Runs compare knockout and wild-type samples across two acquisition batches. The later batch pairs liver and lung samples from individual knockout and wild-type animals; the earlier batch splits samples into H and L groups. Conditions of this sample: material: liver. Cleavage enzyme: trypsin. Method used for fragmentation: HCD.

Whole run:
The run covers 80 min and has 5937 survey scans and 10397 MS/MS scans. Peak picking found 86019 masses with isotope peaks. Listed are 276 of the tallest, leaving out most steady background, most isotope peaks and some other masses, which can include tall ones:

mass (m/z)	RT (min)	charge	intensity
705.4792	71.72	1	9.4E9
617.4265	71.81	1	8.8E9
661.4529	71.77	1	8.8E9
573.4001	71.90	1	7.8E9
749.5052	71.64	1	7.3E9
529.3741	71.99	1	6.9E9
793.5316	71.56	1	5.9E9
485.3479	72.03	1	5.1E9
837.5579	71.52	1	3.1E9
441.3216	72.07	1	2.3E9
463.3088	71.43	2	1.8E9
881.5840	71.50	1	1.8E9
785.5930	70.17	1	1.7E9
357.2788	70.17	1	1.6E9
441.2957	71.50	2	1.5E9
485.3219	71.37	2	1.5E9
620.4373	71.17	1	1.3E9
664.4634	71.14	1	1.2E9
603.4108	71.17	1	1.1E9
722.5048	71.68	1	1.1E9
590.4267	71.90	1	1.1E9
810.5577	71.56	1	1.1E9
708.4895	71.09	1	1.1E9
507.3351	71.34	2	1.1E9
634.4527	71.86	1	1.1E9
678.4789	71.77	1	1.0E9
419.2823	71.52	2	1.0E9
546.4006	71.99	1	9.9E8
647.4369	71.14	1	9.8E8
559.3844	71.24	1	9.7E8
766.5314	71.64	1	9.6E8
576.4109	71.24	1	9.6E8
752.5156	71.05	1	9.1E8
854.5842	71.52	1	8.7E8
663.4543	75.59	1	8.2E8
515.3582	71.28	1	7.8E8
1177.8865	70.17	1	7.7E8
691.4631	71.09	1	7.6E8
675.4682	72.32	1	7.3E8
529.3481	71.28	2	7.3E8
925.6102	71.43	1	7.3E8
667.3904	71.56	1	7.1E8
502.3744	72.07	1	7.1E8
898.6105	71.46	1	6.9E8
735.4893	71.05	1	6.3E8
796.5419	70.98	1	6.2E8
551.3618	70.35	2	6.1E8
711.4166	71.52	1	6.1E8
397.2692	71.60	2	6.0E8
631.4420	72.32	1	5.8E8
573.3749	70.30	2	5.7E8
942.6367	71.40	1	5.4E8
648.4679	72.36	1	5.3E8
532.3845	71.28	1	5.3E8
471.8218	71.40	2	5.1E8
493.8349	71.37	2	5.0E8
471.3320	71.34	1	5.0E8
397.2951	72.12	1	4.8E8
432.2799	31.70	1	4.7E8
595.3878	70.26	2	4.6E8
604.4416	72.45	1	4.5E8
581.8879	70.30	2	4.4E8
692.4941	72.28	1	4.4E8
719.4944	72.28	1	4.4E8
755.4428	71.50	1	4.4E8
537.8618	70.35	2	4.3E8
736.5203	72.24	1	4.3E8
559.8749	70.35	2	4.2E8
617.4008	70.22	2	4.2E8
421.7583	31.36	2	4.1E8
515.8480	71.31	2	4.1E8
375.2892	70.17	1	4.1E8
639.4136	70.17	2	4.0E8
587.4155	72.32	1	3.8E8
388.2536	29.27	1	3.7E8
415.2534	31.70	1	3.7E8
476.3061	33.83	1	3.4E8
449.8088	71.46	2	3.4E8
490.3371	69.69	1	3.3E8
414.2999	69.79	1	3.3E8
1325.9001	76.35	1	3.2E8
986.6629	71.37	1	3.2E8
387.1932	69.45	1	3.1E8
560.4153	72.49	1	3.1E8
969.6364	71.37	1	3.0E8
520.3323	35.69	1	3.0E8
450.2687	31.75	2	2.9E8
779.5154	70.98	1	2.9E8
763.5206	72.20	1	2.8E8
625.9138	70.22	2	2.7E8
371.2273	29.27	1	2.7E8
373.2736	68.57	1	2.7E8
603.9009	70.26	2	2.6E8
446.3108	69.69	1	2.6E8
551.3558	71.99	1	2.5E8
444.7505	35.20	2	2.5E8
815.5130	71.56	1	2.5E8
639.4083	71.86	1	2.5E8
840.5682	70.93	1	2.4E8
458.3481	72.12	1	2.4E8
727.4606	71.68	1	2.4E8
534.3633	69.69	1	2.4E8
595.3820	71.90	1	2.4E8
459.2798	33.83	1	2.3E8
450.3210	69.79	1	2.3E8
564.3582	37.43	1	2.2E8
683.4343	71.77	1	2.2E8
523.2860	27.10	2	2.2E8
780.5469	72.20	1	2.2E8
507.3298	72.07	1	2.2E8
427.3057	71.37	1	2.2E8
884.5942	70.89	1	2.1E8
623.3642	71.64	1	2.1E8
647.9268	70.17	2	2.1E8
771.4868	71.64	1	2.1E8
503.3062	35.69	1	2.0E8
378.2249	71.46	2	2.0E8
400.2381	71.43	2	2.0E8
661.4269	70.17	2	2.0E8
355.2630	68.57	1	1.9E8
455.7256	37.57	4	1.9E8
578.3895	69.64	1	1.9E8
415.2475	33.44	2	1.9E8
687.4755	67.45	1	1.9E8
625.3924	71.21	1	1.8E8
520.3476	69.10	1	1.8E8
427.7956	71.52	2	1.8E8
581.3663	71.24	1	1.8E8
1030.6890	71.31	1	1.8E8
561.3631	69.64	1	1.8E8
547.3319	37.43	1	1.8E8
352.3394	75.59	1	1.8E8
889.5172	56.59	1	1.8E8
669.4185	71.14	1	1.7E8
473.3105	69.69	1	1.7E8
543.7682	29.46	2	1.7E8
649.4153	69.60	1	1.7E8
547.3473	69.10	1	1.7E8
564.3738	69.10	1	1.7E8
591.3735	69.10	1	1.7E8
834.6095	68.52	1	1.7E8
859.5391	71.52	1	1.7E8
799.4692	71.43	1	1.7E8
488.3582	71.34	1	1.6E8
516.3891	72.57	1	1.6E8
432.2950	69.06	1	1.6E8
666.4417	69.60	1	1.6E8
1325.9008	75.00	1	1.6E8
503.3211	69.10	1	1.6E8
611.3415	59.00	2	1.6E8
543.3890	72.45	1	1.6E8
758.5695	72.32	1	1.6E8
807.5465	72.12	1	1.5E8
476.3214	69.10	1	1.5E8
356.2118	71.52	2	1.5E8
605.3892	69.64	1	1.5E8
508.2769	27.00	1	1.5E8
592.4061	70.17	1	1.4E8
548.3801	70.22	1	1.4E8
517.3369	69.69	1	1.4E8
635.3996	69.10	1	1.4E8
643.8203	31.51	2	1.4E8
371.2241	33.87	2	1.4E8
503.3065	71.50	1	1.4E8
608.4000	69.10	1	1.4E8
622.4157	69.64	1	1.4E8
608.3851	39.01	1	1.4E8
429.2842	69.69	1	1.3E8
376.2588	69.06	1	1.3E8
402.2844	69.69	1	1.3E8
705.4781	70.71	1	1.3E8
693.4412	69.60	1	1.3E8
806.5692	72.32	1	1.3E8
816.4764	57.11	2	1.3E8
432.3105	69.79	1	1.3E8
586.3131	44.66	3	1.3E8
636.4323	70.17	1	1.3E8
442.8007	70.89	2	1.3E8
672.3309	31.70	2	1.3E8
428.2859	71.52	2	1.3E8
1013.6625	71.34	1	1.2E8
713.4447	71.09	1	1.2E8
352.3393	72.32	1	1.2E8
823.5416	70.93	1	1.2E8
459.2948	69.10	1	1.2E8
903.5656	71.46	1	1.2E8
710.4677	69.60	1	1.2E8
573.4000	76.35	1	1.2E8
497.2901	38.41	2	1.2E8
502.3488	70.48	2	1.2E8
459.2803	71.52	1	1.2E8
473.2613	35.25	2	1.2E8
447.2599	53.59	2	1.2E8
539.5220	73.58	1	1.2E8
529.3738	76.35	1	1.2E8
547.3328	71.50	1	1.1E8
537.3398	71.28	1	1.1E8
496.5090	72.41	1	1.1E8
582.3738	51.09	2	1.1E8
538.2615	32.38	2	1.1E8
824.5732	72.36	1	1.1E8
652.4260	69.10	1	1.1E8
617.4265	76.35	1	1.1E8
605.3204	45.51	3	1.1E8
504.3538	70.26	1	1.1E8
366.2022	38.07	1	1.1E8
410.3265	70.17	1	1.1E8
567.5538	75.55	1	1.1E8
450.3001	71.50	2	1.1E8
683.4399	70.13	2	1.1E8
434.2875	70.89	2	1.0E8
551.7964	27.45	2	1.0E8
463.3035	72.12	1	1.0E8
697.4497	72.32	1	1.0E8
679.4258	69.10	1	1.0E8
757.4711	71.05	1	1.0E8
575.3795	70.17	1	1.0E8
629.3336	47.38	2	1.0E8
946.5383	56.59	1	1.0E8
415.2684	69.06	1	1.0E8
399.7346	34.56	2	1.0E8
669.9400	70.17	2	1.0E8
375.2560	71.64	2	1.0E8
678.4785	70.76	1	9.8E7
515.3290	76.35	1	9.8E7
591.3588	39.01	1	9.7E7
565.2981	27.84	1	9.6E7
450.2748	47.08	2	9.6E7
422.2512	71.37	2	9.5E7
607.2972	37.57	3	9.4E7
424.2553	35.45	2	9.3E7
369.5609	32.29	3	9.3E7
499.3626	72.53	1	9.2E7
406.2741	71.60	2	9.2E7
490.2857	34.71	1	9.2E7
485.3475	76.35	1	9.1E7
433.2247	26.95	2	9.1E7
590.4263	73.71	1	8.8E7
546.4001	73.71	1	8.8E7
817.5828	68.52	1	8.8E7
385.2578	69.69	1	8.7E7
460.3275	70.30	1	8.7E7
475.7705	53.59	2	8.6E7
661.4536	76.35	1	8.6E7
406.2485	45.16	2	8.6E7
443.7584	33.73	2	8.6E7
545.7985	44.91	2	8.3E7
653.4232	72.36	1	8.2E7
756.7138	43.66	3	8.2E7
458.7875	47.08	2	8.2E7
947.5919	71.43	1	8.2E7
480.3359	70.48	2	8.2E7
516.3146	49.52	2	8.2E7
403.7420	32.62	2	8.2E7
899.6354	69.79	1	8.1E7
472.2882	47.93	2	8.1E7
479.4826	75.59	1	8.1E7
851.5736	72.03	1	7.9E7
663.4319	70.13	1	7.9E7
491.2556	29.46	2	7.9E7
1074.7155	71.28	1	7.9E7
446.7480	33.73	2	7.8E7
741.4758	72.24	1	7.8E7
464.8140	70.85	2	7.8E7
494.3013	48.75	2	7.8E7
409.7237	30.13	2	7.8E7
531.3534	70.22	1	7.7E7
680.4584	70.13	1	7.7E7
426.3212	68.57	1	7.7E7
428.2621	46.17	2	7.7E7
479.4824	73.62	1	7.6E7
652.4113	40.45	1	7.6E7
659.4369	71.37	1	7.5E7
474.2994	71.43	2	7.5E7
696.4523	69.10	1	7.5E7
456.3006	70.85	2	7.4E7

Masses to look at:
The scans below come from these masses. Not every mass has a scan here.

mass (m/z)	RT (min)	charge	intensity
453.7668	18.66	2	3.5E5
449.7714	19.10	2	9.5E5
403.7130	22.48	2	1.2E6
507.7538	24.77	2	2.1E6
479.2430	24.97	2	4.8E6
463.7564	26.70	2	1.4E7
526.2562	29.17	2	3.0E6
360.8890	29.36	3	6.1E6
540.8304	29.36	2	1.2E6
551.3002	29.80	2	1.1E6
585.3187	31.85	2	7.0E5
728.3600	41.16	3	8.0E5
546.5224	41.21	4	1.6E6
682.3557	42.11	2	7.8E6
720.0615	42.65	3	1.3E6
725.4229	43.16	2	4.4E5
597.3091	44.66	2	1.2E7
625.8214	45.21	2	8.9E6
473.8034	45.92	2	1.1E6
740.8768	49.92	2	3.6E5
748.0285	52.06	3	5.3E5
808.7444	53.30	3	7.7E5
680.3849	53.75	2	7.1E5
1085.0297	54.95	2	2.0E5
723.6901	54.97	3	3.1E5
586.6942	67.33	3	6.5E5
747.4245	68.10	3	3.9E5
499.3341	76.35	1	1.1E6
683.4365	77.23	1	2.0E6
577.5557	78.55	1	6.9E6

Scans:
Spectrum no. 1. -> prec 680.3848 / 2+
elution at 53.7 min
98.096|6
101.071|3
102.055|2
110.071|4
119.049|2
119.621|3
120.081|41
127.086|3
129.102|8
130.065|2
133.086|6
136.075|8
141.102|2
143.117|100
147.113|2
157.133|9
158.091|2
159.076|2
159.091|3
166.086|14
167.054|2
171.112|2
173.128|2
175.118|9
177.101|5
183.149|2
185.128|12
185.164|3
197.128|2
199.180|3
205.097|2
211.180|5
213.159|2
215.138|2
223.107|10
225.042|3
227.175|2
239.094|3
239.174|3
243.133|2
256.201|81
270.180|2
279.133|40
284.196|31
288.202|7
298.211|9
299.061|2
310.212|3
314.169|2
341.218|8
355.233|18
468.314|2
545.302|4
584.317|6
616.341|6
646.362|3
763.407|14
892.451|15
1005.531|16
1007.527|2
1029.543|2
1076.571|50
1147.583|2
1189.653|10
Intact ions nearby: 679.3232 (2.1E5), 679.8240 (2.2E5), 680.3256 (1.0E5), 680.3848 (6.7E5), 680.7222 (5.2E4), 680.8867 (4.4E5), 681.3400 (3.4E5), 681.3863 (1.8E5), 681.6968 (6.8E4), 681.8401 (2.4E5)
Annotation: 175.118 = y1+, 288.202 = y2+, 545.302 = y4+, 616.341 = y5+, 763.407 = y6+, 892.451 = y7+, 1005.531 = y8+, 1076.571 = y9+, 1189.653 = y10+, 171.112 = b1+, 284.196 = b2+, 355.233 = b3+, 468.314 = b4+, 158.091 = y1-NH3+, 143.117 = a1+, 256.201 = a2+, 157.133 = internal-LA-CO, 185.128 = internal-LA, 215.138 = internal-LE-CO, 243.133 = internal-LE, 298.211 = internal-LAL, 314.169 = internal-ALE, 101.071 = imm(Q), 102.055 = imm(E), 120.081 = imm(F)
Call: [Carbamidomethyl]-LLALEFAQELR
Assignment confidence: 0.85
Next best: other (prob. 0.15)

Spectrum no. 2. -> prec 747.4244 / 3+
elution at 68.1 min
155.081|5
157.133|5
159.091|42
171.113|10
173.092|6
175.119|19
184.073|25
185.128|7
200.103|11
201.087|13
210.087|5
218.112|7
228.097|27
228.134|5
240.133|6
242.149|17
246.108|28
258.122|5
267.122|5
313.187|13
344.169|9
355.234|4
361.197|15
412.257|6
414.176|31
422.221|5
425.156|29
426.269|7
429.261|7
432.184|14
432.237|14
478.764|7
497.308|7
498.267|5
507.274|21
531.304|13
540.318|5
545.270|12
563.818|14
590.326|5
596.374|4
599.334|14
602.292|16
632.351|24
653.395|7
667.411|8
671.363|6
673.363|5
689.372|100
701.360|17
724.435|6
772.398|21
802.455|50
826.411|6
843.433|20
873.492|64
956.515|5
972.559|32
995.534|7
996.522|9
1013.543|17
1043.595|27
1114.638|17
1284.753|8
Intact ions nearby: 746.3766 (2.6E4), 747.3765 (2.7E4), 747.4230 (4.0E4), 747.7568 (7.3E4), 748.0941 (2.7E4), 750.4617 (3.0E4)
Annotation: 175.119 = y1+, 361.197 = y2+, 432.237 = y3+, 531.304 = y4+, 632.351 = y5+, 689.372 = y6+, 802.455 = y7+, 873.492 = y8+, 972.559 = y9+, 1043.595 = y10+, 1114.638 = y11+, 246.108 = b2+, 432.184 = b3+, 545.270 = b4+, 602.292 = b5+, 701.360 = b6+, 772.398 = b7+, 843.433 = b8+, 956.515 = b9+, 1013.543 = b10+, 344.169 = y2-NH3+, 671.363 = y6-H2O+, 228.097 = b2-H2O+, 414.176 = b3-H2O+, 995.534 = b10-H2O+, 218.112 = a2+, 673.363 = a6+, 157.133 = internal-AL-CO, 171.113 = internal-LG, 185.128 = internal-AL, 228.134 = internal-GVA, 242.149 = internal-VAA, 258.122 = internal-AW, 313.187 = internal-AALG, 355.234 = internal-VAAL, 159.091 = imm(W)
Call: [Carbamidomethyl]-STWLGVAALGLAAVALGTVAWR
Assignment confidence: 0.65
Next best: other (prob. 0.35)

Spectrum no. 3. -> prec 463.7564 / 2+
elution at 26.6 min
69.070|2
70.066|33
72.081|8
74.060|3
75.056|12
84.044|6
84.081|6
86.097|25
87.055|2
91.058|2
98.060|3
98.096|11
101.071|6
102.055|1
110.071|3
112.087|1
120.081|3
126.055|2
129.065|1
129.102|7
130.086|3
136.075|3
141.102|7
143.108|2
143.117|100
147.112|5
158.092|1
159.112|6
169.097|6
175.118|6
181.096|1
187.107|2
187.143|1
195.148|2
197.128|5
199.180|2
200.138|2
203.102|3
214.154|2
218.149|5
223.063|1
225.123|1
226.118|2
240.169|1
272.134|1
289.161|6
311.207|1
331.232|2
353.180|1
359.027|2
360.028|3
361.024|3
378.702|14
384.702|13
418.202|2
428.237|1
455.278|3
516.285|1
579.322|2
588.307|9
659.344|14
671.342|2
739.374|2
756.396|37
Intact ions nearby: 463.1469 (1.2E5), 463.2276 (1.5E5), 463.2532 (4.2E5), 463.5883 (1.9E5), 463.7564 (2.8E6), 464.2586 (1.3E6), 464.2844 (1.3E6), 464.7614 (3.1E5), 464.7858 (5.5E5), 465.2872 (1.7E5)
Annotation: 175.118 = y1+, 289.161 = y2+, 418.202 = y3+, 588.307 = y5+, 659.344 = y6+, 756.396 = y7+, 378.702 = y7++, 158.092 = y1-NH3+, 272.134 = y2-NH3+, 739.374 = y7-NH3+, 143.117 = a1+, 240.169 = a2+, 311.207 = a3+, 101.071 = internal-AG-CO, 129.065 = internal-AG, 141.102 = internal-PA-CO, 169.097 = internal-PA, 226.118 = internal-PAG, 70.066 = imm(P), 84.044 = imm(E-H2O), 86.097 = imm(L/I), 87.055 = imm(N), 102.055 = imm(E), 112.087 = imm(R-NH3)
Call: [Carbamidomethyl]-IPAGLENR
Assignment confidence: 0.90

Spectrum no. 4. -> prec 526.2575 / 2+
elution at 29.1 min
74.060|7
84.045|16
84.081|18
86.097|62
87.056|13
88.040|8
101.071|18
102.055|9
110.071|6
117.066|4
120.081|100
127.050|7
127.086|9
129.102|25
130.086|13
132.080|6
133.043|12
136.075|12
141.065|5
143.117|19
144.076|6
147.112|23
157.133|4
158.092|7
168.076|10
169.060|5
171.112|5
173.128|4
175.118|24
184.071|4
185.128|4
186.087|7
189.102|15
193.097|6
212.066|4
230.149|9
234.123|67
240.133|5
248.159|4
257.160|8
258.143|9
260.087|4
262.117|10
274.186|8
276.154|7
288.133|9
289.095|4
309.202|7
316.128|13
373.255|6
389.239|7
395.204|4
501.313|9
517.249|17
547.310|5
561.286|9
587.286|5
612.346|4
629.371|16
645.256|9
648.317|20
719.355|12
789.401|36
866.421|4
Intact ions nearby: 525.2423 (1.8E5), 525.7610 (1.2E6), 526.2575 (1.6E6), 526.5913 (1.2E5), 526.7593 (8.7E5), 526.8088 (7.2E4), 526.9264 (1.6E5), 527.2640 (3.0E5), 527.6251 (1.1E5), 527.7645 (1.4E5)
Annotation: 147.112 = y1+, 276.154 = y2+, 389.239 = y3+, 561.286 = y5+, 648.317 = y6+, 719.355 = y7+, 866.421 = y8+, 186.087 = b2+, 129.102 = y1-H2O+, 130.086 = y1-NH3+, 258.143 = y2-H2O+, 168.076 = b2-H2O+, 169.060 = b2-NH3+, 316.128 = b3-NH3+, 645.256 = b7-H2O+, 101.071 = a1+, 158.092 = a2+, 517.249 = prec-H2O++, 260.087 = internal-SGD, 84.045 = imm(E-H2O), 84.081 = imm(K-NH3), 86.097 = imm(L/I), 88.040 = imm(D), 102.055 = imm(E), 120.081 = imm(F)
Call: QGFASGDLEK
Assignment confidence: 0.99

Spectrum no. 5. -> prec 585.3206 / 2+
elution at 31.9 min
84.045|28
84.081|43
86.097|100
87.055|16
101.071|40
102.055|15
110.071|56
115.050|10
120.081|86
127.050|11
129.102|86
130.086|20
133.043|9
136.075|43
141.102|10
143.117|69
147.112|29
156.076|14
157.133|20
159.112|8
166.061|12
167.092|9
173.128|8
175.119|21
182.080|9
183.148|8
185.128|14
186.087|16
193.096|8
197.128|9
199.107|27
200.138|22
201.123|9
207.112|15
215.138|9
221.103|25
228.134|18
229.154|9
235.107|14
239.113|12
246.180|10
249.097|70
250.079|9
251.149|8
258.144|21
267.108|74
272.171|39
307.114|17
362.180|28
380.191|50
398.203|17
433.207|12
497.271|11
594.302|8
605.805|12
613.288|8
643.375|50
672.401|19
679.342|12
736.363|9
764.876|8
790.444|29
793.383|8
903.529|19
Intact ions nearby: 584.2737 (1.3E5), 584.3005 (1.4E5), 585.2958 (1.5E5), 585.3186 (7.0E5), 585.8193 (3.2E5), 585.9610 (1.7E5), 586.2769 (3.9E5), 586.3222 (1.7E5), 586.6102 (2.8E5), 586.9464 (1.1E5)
Annotation: 147.112 = y1+, 246.180 = y2+, 643.375 = y6+, 790.444 = y7+, 903.529 = y8+, 267.108 = b2+, 380.191 = b3+, 129.102 = y1-H2O+, 130.086 = y1-NH3+, 229.154 = y2-NH3+, 249.097 = b2-H2O+, 362.180 = b3-H2O+, 102.055 = a1+, 239.113 = a2+, 199.107 = internal-PT, 200.138 = internal-QV-CO, 228.134 = internal-QV, 251.149 = internal-HL, 398.203 = internal-PTAQ, 497.271 = internal-PTAQV, 84.045 = imm(E-H2O), 84.081 = imm(K-NH3), 86.097 = imm(L/I), 101.071 = imm(Q), 110.071 = imm(H), 120.081 = imm(F)
Call: EHLFPTAQVK
Assignment confidence: 0.99

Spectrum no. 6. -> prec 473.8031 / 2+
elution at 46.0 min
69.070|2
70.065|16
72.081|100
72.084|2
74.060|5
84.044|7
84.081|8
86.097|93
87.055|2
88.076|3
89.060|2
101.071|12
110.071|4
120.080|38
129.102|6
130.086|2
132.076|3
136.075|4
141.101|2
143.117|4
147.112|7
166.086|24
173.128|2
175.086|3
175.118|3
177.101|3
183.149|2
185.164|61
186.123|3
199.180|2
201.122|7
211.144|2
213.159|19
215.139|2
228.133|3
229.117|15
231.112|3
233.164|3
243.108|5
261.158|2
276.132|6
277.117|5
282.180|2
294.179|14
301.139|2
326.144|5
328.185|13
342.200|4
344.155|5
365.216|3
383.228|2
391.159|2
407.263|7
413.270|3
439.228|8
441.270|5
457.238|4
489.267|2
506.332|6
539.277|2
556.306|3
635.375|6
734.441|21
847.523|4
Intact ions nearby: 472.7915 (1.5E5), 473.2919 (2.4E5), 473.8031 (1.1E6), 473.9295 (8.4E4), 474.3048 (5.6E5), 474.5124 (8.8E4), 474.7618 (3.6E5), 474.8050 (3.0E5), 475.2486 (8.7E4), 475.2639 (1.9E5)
Annotation: 147.112 = y1+, 294.179 = y2+, 407.263 = y3+, 506.332 = y4+, 635.375 = y5+, 734.441 = y6+, 847.523 = y7+, 213.159 = b2+, 441.270 = b4+, 129.102 = y1-H2O+, 130.086 = y1-NH3+, 185.164 = a2+, 201.122 = internal-VE-CO, 229.117 = internal-VE, 233.164 = internal-LF-CO, 261.158 = internal-LF, 328.185 = internal-VEV, 342.200 = internal-IVE, 489.267 = internal-EVLF, 72.081 = imm(V), 84.044 = imm(E-H2O), 84.081 = imm(K-NH3), 86.097 = imm(L/I), 120.080 = imm(F)
Call: VIVEVLFK
Assignment confidence: 0.99

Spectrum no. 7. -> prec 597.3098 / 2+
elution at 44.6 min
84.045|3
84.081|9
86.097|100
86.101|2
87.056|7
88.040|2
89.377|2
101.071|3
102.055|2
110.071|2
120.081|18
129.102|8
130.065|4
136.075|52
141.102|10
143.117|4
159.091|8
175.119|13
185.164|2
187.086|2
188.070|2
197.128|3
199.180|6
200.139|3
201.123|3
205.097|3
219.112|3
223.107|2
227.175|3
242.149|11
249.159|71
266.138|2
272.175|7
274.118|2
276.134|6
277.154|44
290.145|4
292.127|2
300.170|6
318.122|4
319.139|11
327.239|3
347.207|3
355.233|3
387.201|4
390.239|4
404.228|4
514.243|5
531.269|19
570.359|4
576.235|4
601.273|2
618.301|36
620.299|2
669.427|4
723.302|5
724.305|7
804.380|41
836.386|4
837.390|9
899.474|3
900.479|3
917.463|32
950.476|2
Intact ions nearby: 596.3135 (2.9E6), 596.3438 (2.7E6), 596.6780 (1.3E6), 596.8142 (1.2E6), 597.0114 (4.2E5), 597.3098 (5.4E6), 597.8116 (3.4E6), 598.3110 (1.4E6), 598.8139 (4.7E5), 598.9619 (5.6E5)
Annotation: 175.119 = y1+, 531.269 = y4+, 266.138 = y4++, 618.301 = y5+, 804.380 = y6+, 917.463 = y7+, 277.154 = b2+, 390.239 = b3+, 318.122 = y2-NH3+, 514.243 = y4-NH3+, 601.273 = y5-NH3+, 249.159 = a2+, 197.128 = internal-PV, 199.180 = internal-II-CO, 227.175 = internal-II, 272.175 = internal-IW-CO, 274.118 = internal-WS, 300.170 = internal-IW, 387.201 = internal-IWS, 86.097 = imm(L/I), 136.075 = imm(Y), 159.091 = imm(W)
Call: YIIWSPVC[Carbamidomethyl]R
Assignment confidence: 0.99

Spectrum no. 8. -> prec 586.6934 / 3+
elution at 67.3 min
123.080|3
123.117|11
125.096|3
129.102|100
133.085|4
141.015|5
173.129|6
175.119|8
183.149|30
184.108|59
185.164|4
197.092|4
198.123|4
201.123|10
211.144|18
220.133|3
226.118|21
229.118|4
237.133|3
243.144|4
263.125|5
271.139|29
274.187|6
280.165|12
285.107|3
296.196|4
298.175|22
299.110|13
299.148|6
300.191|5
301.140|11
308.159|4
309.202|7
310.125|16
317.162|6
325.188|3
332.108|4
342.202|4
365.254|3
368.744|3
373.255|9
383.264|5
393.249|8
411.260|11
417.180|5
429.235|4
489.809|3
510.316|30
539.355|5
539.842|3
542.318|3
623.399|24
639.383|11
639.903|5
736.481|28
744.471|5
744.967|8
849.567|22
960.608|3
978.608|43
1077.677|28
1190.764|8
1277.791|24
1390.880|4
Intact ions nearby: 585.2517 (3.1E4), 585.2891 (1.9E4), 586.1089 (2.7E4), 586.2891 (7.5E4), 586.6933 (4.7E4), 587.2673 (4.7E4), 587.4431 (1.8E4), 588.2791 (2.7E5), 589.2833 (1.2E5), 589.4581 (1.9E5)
Annotation: 175.119 = y1+, 274.187 = y2+, 373.255 = y3+, 510.316 = y4+, 623.399 = y5+, 736.481 = y6+, 368.744 = y6++, 849.567 = y7+, 978.608 = y8+, 489.809 = y8++, 1077.677 = y9+, 1190.764 = y10+, 1277.791 = y11+, 1390.880 = y12+, 744.471 = y13++, 271.139 = b2+, 960.608 = y8-H2O+, 129.102 = a1+, 243.144 = a2+, 173.129 = internal-LS-CO, 183.149 = internal-PL-CO, 201.123 = internal-LS, 211.144 = internal-PL, 229.118 = internal-VE, 237.133 = internal-HV, 280.165 = internal-PLS-H2O, 298.175 = internal-PLS, 300.191 = internal-SLV, 325.188 = internal-NPL, 342.202 = internal-LVE, 411.260 = internal-PLSL, 429.235 = internal-SLVE, 744.967 = y13++ M+1
Call: [Carbamidomethyl]-VNPLSLVEIILHVVR
Assignment confidence: 0.70
Next best: other (prob. 0.30)

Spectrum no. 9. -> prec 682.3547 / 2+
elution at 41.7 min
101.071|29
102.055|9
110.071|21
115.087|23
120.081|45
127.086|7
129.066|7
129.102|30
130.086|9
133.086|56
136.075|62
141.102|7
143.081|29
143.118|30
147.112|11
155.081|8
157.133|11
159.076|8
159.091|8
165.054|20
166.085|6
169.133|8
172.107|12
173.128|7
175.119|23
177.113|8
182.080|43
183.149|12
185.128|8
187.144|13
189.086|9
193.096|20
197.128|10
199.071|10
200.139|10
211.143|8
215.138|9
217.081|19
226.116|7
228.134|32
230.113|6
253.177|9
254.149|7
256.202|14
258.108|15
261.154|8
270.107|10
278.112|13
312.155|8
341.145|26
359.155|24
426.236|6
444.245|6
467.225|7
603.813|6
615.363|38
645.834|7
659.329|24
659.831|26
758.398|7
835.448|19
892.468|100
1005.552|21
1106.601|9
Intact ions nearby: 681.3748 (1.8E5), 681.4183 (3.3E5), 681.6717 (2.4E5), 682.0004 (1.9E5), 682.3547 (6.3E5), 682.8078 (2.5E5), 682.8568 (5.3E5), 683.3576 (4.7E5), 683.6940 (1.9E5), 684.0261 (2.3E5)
Annotation: no assignments
Call: not identified

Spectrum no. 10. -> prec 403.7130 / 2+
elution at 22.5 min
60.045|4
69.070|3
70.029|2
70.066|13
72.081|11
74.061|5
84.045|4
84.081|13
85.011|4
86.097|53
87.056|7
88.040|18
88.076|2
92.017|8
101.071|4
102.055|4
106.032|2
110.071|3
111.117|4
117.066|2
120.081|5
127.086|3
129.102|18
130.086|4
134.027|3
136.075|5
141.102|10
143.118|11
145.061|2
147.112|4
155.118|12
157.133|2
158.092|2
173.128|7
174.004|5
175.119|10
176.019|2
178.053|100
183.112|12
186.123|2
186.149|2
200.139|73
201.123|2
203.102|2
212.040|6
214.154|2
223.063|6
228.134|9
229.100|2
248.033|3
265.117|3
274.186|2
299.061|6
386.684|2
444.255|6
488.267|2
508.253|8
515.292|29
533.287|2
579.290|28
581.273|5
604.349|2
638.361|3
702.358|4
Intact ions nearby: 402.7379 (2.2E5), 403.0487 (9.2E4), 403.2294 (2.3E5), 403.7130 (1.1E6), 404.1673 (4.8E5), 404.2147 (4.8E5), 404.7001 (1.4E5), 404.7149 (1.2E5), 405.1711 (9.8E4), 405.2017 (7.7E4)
Annotation: 175.119 = y1+, 274.186 = y2+, 508.253 = y4+, 579.290 = y5+, 228.134 = b2+, 158.092 = y1-NH3+, 444.255 = y4-CH4SO+, 515.292 = y5-CH4SO+, 87.056 = a1+, 200.139 = a2+, 60.045 = imm(S), 72.081 = imm(V), 86.097 = imm(L/I)
Call: NIASM[Oxidation]VR
Assignment confidence: 0.95

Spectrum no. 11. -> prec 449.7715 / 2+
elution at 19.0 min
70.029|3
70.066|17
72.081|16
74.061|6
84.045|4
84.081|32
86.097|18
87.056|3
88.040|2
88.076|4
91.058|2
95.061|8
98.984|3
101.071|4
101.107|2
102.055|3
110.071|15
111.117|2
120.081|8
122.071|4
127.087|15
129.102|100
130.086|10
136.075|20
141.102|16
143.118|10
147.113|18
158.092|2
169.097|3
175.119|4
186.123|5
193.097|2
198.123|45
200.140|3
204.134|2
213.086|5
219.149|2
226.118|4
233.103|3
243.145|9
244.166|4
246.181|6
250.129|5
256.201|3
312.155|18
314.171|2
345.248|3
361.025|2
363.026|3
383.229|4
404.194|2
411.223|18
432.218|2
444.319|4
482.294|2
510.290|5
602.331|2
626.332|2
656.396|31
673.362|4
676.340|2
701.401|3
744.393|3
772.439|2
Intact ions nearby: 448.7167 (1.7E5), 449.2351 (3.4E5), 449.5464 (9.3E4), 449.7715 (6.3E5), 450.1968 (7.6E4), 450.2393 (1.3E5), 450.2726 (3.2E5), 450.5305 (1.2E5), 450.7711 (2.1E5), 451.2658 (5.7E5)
Annotation: 147.113 = y1+, 246.181 = y2+, 345.248 = y3+, 444.319 = y4+, 656.396 = y6+, 243.145 = b2+, 129.102 = y1-H2O+, 130.086 = y1-NH3+, 226.118 = b2-NH3+, 87.056 = a1+, 312.155 = internal-PDV, 314.171 = internal-DVV, 411.223 = internal-PDVV, 510.290 = internal-PDVVV, 70.066 = imm(P), 72.081 = imm(V), 84.081 = imm(K-NH3), 88.040 = imm(D), 101.107 = imm(K)
Call: [Carbamidomethyl]-GKPDVVVK
Assignment confidence: 0.70
Next best: other (prob. 0.30)

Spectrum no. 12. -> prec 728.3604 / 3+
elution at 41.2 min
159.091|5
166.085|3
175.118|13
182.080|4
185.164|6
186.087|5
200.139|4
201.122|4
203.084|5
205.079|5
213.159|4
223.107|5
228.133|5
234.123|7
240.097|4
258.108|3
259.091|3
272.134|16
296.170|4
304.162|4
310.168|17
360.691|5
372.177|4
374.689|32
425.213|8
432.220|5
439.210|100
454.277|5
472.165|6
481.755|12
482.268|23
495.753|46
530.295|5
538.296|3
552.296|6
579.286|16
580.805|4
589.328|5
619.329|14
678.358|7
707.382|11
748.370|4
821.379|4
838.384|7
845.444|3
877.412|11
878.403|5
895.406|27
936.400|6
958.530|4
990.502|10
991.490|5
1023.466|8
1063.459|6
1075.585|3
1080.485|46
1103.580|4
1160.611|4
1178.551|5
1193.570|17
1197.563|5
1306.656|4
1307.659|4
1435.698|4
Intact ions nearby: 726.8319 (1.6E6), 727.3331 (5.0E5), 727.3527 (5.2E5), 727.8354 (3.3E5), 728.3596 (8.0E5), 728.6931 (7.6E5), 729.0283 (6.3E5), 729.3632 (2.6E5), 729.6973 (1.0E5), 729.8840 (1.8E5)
Annotation: 175.118 = y1+, 304.162 = y2+, 432.220 = y3+, 579.286 = y4+, 678.358 = y5+, 838.384 = y6+, 895.406 = y7+, 1023.466 = y8+, 1080.485 = y9+, 1193.570 = y10+, 1306.656 = y11+, 1435.698 = y12+, 272.134 = b2+, 482.268 = b4+, 619.329 = b5+, 310.168 = b5++, 748.370 = b6+, 374.689 = b6++, 877.412 = b7+, 439.210 = b7++, 990.502 = b8+, 495.753 = b8++, 1103.580 = b9+, 552.296 = b9++, 1160.611 = b10+, 580.805 = b10++, 1063.459 = y9-NH3+, 454.277 = a4+, 1075.585 = a9+, 186.087 = internal-GQ, 240.097 = internal-QE-H2O, 258.108 = internal-QE, 259.091 = internal-EE, 372.177 = internal-EEL, 1307.659 = y11+ M+1
Call: RDPLHEELLGQGC[Carbamidomethyl]VFQER
Assignment confidence: 0.99

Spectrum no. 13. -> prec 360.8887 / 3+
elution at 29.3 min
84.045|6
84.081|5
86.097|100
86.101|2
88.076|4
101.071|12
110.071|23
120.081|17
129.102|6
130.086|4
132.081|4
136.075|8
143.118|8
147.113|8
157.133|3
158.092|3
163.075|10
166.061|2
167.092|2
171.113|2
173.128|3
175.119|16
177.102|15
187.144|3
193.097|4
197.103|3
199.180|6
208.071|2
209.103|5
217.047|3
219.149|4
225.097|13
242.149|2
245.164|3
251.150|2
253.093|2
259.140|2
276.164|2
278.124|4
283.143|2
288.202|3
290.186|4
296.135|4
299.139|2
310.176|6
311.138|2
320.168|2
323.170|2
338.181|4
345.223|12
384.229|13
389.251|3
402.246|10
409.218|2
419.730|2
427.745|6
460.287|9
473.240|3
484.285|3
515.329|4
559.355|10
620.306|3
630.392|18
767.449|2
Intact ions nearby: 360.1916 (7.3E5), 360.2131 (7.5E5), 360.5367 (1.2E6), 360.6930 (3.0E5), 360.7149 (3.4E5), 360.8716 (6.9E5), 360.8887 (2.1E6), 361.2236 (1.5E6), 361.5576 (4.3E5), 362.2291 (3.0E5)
Annotation: 175.119 = y1+, 276.164 = y2+, 389.251 = y3+, 460.287 = y4+, 559.355 = y5+, 630.392 = y6+, 767.449 = y7+, 384.229 = y7++, 427.745 = y8++, 484.285 = y9++, 158.092 = y1-NH3+, 259.140 = y2-NH3+, 199.180 = a2+, 143.118 = internal-AV-CO, 171.113 = internal-AV, 197.103 = internal-SH-CO, 209.103 = internal-HA, 225.097 = internal-SH, 242.149 = internal-AVA, 278.124 = internal-SHA-H2O, 296.135 = internal-SHA, 320.168 = internal-LSH-H2O, 338.181 = internal-LSH, 409.218 = internal-LSHA, 86.097 = imm(L/I), 110.071 = imm(H)
Call: ILSHAVALTR
Assignment confidence: 0.99

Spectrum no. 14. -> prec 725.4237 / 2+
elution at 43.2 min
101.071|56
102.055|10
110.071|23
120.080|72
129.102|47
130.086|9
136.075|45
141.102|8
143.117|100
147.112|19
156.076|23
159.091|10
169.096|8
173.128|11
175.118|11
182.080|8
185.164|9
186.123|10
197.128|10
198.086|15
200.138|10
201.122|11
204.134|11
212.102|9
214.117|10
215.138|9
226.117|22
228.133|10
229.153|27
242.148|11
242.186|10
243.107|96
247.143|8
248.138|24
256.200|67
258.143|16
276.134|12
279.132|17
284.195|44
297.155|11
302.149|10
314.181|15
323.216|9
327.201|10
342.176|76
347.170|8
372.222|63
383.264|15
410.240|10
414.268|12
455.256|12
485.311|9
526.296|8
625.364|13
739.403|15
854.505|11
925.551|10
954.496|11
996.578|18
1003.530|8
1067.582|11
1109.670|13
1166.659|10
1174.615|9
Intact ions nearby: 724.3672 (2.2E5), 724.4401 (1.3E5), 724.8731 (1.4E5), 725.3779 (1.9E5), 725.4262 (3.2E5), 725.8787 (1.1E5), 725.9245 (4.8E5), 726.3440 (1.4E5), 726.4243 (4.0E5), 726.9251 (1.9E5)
Annotation: 147.112 = y1+, 204.134 = y2+, 414.268 = y4+, 739.403 = y7+, 954.496 = y9+, 1067.582 = y10+, 1166.659 = y11+, 284.195 = b2+, 383.264 = b3+, 129.102 = y1-H2O+, 130.086 = y1-NH3+, 186.123 = y2-H2O+, 143.117 = a1+, 256.200 = a2+, 327.201 = internal-VLN
Call: [Carbamidomethyl]-ILVLNTPNNPLGK
Assignment confidence: 0.65
Next best: other (prob. 0.35)

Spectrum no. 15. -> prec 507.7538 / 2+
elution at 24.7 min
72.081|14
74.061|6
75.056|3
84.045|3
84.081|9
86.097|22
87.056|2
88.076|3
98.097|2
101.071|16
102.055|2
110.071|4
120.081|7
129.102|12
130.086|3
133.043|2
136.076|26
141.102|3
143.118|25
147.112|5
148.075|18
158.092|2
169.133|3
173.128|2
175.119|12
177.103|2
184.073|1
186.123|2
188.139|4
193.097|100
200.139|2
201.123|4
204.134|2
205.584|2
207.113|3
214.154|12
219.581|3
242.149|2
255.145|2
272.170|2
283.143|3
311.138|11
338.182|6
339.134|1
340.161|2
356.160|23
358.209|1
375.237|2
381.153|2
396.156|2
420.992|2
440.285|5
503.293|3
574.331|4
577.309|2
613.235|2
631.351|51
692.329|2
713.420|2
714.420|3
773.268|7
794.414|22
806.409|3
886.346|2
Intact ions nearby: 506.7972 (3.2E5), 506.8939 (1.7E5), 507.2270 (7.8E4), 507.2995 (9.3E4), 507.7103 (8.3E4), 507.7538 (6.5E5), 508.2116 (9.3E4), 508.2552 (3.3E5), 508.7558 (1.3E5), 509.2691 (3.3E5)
Annotation: 175.119 = y1+, 375.237 = y3+, 503.293 = y4+, 574.331 = y5+, 631.351 = y6+, 794.414 = y7+, 158.092 = y1-NH3+, 358.209 = y3-NH3+, 193.097 = a1+, 356.160 = a2+, 173.128 = internal-TV-CO, 201.123 = internal-TV, 72.081 = imm(V), 74.061 = imm(T), 84.045 = imm(Q-NH3), 101.071 = imm(Q), 136.076 = imm(Y)
Call: [Carbamidomethyl]-YYGAQTVR
Assignment confidence: 0.90

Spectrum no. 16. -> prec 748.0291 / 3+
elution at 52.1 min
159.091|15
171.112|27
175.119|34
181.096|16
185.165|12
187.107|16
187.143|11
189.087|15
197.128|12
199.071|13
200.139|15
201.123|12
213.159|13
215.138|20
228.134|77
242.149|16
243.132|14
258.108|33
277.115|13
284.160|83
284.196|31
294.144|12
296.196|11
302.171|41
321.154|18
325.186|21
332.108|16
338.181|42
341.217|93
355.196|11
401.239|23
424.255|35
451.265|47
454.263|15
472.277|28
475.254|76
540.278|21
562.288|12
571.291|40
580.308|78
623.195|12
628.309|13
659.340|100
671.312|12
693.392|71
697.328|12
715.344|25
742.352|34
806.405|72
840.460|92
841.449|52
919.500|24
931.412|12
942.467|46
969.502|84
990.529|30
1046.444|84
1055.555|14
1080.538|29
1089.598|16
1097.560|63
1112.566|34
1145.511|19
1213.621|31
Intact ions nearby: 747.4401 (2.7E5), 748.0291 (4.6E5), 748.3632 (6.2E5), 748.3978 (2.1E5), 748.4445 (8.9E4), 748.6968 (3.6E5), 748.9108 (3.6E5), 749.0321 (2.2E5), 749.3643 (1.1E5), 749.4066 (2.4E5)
Annotation: 175.119 = y1+, 338.181 = y2+, 451.265 = y3+, 580.308 = y4+, 693.392 = y5+, 840.460 = y6+, 969.502 = y7+, 1097.560 = y8+, 325.186 = b3+, 424.255 = b4+, 571.291 = b5+, 628.309 = b6+, 715.344 = b7+, 931.412 = b9+, 1046.444 = b10+, 1145.511 = b11+, 321.154 = y2-NH3+, 1080.538 = y8-NH3+, 540.278 = y8-H2O++, 697.328 = b7-H2O+, 742.352 = prec-NH3+++, 197.128 = internal-PV, 200.139 = internal-VQ-CO, 215.138 = internal-LE-CO, 228.134 = internal-VQ, 243.132 = internal-LE, 258.108 = internal-QE, 277.115 = internal-EF, 296.196 = internal-PVV, 332.108 = internal-SED
Call: [Carbamidomethyl]-APVVM[Oxidation]GSSEDVQEFLEIYR
Assignment confidence: 0.70
Next best: other (prob. 0.30)

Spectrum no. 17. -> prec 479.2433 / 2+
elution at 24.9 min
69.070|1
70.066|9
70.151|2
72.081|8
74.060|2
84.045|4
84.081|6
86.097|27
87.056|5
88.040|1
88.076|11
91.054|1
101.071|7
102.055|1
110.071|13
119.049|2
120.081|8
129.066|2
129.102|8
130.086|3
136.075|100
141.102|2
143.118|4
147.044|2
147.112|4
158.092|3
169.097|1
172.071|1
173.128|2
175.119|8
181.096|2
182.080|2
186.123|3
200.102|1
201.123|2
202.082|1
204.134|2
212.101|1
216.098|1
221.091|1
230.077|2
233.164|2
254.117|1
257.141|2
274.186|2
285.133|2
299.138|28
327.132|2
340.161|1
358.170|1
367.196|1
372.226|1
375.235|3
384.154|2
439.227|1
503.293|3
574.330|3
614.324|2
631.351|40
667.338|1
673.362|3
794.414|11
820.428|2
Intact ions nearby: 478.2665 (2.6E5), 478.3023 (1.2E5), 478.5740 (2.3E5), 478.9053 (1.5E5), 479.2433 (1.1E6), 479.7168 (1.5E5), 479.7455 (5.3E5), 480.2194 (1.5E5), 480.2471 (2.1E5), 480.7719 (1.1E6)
Compared with scan 15, this peptide measures about 57.02 Da lighter. Shared peaks include scan 15's y1+, y3+, y4+, y5+, y6+ and y7+.
Annotation: 175.119 = y1+, 274.186 = y2+, 375.235 = y3+, 503.293 = y4+, 574.330 = y5+, 631.351 = y6+, 794.414 = y7+, 327.132 = b2+, 384.154 = b3+, 158.092 = y1-NH3+, 614.324 = y6-NH3+, 299.138 = a2+, 129.066 = internal-GA, 173.128 = internal-TV-CO, 200.102 = internal-AQ, 201.123 = internal-TV, 221.091 = internal-YG, 358.170 = internal-GAQT, 72.081 = imm(V), 74.060 = imm(T), 84.045 = imm(Q-NH3), 101.071 = imm(Q), 136.075 = imm(Y)
Call: YYGAQTVR
Assignment confidence: 0.99

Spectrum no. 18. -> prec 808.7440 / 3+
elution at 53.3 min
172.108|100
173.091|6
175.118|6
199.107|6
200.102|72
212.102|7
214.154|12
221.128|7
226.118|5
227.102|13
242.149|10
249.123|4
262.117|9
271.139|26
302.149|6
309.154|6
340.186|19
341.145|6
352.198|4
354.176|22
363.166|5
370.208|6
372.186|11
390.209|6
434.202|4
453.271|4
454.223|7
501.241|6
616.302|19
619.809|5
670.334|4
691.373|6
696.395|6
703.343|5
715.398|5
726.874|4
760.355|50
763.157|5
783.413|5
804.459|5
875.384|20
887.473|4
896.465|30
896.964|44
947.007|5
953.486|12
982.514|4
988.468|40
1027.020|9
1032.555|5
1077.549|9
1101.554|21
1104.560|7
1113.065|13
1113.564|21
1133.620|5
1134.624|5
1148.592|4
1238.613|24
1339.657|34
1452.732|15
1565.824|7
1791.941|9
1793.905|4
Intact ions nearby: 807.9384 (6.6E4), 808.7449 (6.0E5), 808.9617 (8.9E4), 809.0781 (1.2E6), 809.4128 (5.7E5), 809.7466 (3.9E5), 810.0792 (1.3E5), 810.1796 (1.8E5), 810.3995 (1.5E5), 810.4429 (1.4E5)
Annotation: 175.118 = y1+, 390.209 = y3+, 616.302 = y5+, 703.343 = y6+, 760.355 = y7+, 875.384 = y8+, 988.468 = y9+, 1101.554 = y10+, 1238.613 = y11+, 619.809 = y11++, 1339.657 = y12+, 670.334 = y12++, 1452.732 = y13+, 726.874 = y13++, 1565.824 = y14+, 783.413 = y14++, 1791.941 = y16+, 896.465 = y16++, 1027.020 = y18++, 1077.549 = y19++, 1113.065 = y20++, 1148.592 = y21++, 200.102 = b2+, 271.139 = b3+, 372.186 = b4+, 953.486 = b18++, 1104.560 = y20-NH3++, 354.176 = b4-H2O+, 501.241 = b5-H2O+, 172.108 = a2+, 173.091 = internal-AT, 199.107 = internal-PE-CO, 212.102 = internal-NP, 221.128 = internal-TF-CO, 227.102 = internal-PE, 249.123 = internal-TF, 262.117 = internal-FN, 340.186 = internal-PEL, 341.145 = internal-NPE, 352.198 = internal-ITH, 363.166 = internal-TFN, 434.202 = internal-ATFN, 453.271 = internal-PELI, 691.373 = internal-PELITH, 896.964 = y16++ M+1, 1113.564 = y20++ M+1
Call: [Carbamidomethyl]-AAATFNPELITHILDGSPENTR
Assignment confidence: 0.85
Next best: other (prob. 0.15)

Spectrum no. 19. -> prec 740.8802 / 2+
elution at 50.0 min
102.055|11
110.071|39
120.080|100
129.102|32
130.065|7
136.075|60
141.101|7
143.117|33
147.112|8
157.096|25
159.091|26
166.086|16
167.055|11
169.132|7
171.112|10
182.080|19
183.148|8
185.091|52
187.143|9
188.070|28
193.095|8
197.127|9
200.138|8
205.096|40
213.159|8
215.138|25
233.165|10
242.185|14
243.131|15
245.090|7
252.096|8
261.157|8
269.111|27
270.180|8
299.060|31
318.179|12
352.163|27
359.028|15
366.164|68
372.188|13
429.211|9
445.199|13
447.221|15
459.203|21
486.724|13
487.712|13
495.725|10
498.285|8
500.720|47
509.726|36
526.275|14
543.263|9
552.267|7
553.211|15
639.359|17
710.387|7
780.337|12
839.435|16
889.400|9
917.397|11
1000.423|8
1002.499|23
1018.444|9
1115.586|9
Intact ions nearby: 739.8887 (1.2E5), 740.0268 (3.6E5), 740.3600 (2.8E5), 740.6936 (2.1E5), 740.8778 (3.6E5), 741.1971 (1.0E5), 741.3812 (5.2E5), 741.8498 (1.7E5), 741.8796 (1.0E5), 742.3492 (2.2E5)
Annotation: 182.080 = y1+, 269.111 = y2+, 366.164 = y3+, 261.157 = b2+, 526.275 = b4+, 639.359 = b5+, 710.387 = b6+, 839.435 = b7+, 1002.499 = b8+, 1115.586 = b9+, 372.188 = b3-NH3+, 233.165 = a2+, 102.055 = imm(E), 110.071 = imm(H), 120.080 = imm(F), 136.075 = imm(Y)
Call: LFQHIAEYLPSY
Assignment confidence: 0.99

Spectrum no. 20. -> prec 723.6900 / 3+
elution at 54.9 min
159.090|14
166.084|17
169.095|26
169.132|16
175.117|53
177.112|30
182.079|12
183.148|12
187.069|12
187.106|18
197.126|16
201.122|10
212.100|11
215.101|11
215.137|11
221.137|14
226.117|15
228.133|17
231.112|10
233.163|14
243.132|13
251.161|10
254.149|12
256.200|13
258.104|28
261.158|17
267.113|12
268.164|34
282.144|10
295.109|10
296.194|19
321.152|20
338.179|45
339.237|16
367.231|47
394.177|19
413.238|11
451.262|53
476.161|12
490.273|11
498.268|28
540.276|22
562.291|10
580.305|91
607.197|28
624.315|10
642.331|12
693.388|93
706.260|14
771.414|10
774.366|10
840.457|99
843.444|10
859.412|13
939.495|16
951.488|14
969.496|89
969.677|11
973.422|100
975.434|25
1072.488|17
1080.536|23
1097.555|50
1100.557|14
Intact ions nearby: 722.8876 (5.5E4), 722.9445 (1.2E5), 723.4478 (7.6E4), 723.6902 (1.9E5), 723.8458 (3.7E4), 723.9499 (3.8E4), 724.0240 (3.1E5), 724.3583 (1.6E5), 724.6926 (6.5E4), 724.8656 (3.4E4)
Annotation: 175.117 = y1+, 338.179 = y2+, 451.262 = y3+, 580.305 = y4+, 693.388 = y5+, 840.457 = y6+, 969.496 = y7+, 1097.555 = y8+, 169.095 = b2+, 268.164 = b3+, 367.231 = b4+, 498.268 = b5+, 973.422 = b10+, 1072.488 = b11+, 321.152 = y2-NH3+, 562.291 = y4-H2O+, 282.144 = y4-NH3++, 951.488 = y7-H2O+, 1080.536 = y8-NH3+, 540.276 = y8-H2O++, 624.315 = b7-H2O+, 339.237 = a4+, 169.132 = internal-PV-CO, 187.106 = internal-DV-CO, 197.126 = internal-PV, 215.101 = internal-DV, 215.137 = internal-LE-CO, 228.133 = internal-VQ, 231.112 = internal-VM, 233.163 = internal-FL-CO, 243.132 = internal-LE, 258.104 = internal-QE, 261.158 = internal-FL, 296.194 = internal-PVV
Call: APVVMGSSEDVQEFLEIYR
Assignment confidence: 0.99

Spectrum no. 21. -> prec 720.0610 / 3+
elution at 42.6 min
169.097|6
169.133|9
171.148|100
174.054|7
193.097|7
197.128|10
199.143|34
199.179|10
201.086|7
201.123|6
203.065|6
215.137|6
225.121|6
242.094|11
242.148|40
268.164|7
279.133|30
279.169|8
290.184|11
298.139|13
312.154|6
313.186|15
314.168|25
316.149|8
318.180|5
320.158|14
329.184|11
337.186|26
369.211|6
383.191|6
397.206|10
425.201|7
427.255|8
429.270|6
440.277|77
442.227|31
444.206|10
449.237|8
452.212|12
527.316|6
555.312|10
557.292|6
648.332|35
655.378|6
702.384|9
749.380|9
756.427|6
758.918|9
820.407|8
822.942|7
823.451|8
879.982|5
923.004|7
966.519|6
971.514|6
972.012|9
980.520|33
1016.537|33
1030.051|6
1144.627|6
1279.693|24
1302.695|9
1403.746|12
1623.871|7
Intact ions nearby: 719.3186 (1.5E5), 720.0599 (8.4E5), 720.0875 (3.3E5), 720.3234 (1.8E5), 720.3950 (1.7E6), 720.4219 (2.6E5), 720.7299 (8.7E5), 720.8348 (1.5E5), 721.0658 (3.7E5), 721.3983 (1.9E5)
Annotation: 337.186 = y2+, 169.097 = y2++, 452.212 = y3+, 648.332 = y5+, 749.380 = y6+, 820.407 = y7+, 1016.537 = y9+, 1144.627 = y10+, 1302.695 = y12+, 1403.746 = y13+, 702.384 = y13++, 758.918 = y14++, 822.942 = y15++, 923.004 = y17++, 980.520 = y18++, 1030.051 = y19++, 199.143 = b2+, 314.168 = b3+, 320.158 = y2-NH3+, 971.514 = y18-H2O++, 972.012 = y18-NH3++, 383.191 = b4-H2O+, 171.148 = a2+, 169.133 = internal-PV-CO, 197.128 = internal-PV, 201.123 = internal-SL, 203.065 = internal-DS, 215.137 = internal-LT, 242.148 = internal-LQ, 268.164 = internal-PVA, 298.139 = internal-DSL-H2O, 312.154 = internal-PVD, 316.149 = internal-DSL, 369.211 = internal-PVAT, 444.206 = internal-DSLQ, 823.451 = y15++ M+1
Call: VVDSLQLTGTKPVATPVDW[Trp->Kynurenin]K
Assignment confidence: 0.90

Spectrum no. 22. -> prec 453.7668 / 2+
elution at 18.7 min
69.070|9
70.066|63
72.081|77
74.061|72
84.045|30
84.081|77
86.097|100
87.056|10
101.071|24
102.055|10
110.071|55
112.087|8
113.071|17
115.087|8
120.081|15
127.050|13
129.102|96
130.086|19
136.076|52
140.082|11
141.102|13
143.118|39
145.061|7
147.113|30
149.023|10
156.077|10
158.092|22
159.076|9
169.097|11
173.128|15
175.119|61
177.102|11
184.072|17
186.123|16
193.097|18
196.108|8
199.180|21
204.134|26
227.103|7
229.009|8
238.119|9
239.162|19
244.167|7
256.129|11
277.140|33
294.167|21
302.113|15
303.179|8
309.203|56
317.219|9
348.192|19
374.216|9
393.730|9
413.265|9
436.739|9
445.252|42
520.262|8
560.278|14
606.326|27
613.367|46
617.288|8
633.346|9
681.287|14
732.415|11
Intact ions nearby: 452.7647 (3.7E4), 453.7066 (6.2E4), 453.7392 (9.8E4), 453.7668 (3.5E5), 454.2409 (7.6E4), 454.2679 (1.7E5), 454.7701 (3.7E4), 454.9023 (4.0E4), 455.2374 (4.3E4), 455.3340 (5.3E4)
Annotation: 175.119 = y1+, 613.367 = y5+, 294.167 = b2+, 520.262 = b4+, 633.346 = b5+, 732.415 = b6+, 158.092 = y1-NH3+, 277.140 = b2-NH3+, 445.252 = prec-NH3++, 70.066 = imm(P), 72.081 = imm(V), 84.045 = imm(E-H2O), 86.097 = imm(L/I), 102.055 = imm(E), 110.071 = imm(H), 112.087 = imm(R-NH3)
Call: HRPELVR
Assignment confidence: 0.85
Next best: other (prob. 0.15)

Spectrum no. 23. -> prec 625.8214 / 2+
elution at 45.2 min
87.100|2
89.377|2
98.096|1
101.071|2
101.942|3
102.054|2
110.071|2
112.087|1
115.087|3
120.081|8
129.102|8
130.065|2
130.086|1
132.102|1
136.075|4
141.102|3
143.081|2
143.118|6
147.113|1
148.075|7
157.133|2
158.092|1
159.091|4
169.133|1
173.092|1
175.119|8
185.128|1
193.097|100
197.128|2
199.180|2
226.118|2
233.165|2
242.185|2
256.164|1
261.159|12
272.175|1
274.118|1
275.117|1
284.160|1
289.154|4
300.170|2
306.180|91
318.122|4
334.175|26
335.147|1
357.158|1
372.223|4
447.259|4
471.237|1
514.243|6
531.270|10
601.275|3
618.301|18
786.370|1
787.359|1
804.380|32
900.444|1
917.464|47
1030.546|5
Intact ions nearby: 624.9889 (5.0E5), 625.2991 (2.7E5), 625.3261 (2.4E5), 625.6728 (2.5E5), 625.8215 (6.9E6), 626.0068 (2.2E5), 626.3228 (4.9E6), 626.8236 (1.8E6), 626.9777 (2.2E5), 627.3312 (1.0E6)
Compared with scan 7, this peptide measures about 57.02 Da heavier. Shared peaks include scan 7's y1+, y4+, y5+, y6+ and y7+. Shifted by that mass: scan 7's b2+ to 334.175, b3+ to 447.259.
Annotation: 175.119 = y1+, 335.147 = y2+, 531.270 = y4+, 618.301 = y5+, 804.380 = y6+, 917.464 = y7+, 1030.546 = y8+, 334.175 = b2+, 447.259 = b3+, 158.092 = y1-NH3+, 318.122 = y2-NH3+, 514.243 = y4-NH3+, 601.275 = y5-NH3+, 786.370 = y6-H2O+, 787.359 = y6-NH3+, 900.444 = y7-NH3+, 193.097 = a1+, 306.180 = a2+, 169.133 = internal-PV-CO, 197.128 = internal-PV, 272.175 = internal-IW-CO, 274.118 = internal-WS, 284.160 = internal-SPV, 300.170 = internal-IW, 357.158 = internal-PVC[Carbamidomethyl], 112.087 = imm(R-NH3), 136.075 = imm(Y), 159.091 = imm(W)
Call: [Carbamidomethyl]-YIIWSPVC[Carbamidomethyl]R
Assignment confidence: 0.85
Next best: other (prob. 0.15)

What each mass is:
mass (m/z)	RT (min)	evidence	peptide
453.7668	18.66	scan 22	HRPELVR
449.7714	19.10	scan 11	[Carbamidomethyl]-GKPDVVVK (uncertain)
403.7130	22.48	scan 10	NIASM[Oxidation]VR
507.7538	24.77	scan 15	[Carbamidomethyl]-YYGAQTVR
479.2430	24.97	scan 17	YYGAQTVR
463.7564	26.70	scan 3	[Carbamidomethyl]-IPAGLENR
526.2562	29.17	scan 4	QGFASGDLEK
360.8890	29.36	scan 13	ILSHAVALTR
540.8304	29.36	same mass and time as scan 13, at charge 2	ILSHAVALTR
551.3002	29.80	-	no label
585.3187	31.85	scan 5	EHLFPTAQVK
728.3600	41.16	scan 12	RDPLHEELLGQGC[Carbamidomethyl]VFQER
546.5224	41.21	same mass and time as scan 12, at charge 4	RDPLHEELLGQGC[Carbamidomethyl]VFQER
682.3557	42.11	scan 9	no label
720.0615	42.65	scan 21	VVDSLQLTGTKPVATPVDW[Trp->Kynurenin]K
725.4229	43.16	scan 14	[Carbamidomethyl]-ILVLNTPNNPLGK (uncertain)
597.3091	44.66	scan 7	YIIWSPVC[Carbamidomethyl]R
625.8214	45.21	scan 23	[Carbamidomethyl]-YIIWSPVC[Carbamidomethyl]R
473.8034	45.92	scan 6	VIVEVLFK
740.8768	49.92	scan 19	LFQHIAEYLPSY
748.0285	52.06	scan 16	[Carbamidomethyl]-APVVM[Oxidation]GSSEDVQEFLEIYR (uncertain)
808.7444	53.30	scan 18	[Carbamidomethyl]-AAATFNPELITHILDGSPENTR
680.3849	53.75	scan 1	[Carbamidomethyl]-LLALEFAQELR
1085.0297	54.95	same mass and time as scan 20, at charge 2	APVVMGSSEDVQEFLEIYR
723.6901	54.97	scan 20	APVVMGSSEDVQEFLEIYR
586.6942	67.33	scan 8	[Carbamidomethyl]-VNPLSLVEIILHVVR (uncertain)
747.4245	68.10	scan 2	[Carbamidomethyl]-STWLGVAALGLAAVALGTVAWR (uncertain)
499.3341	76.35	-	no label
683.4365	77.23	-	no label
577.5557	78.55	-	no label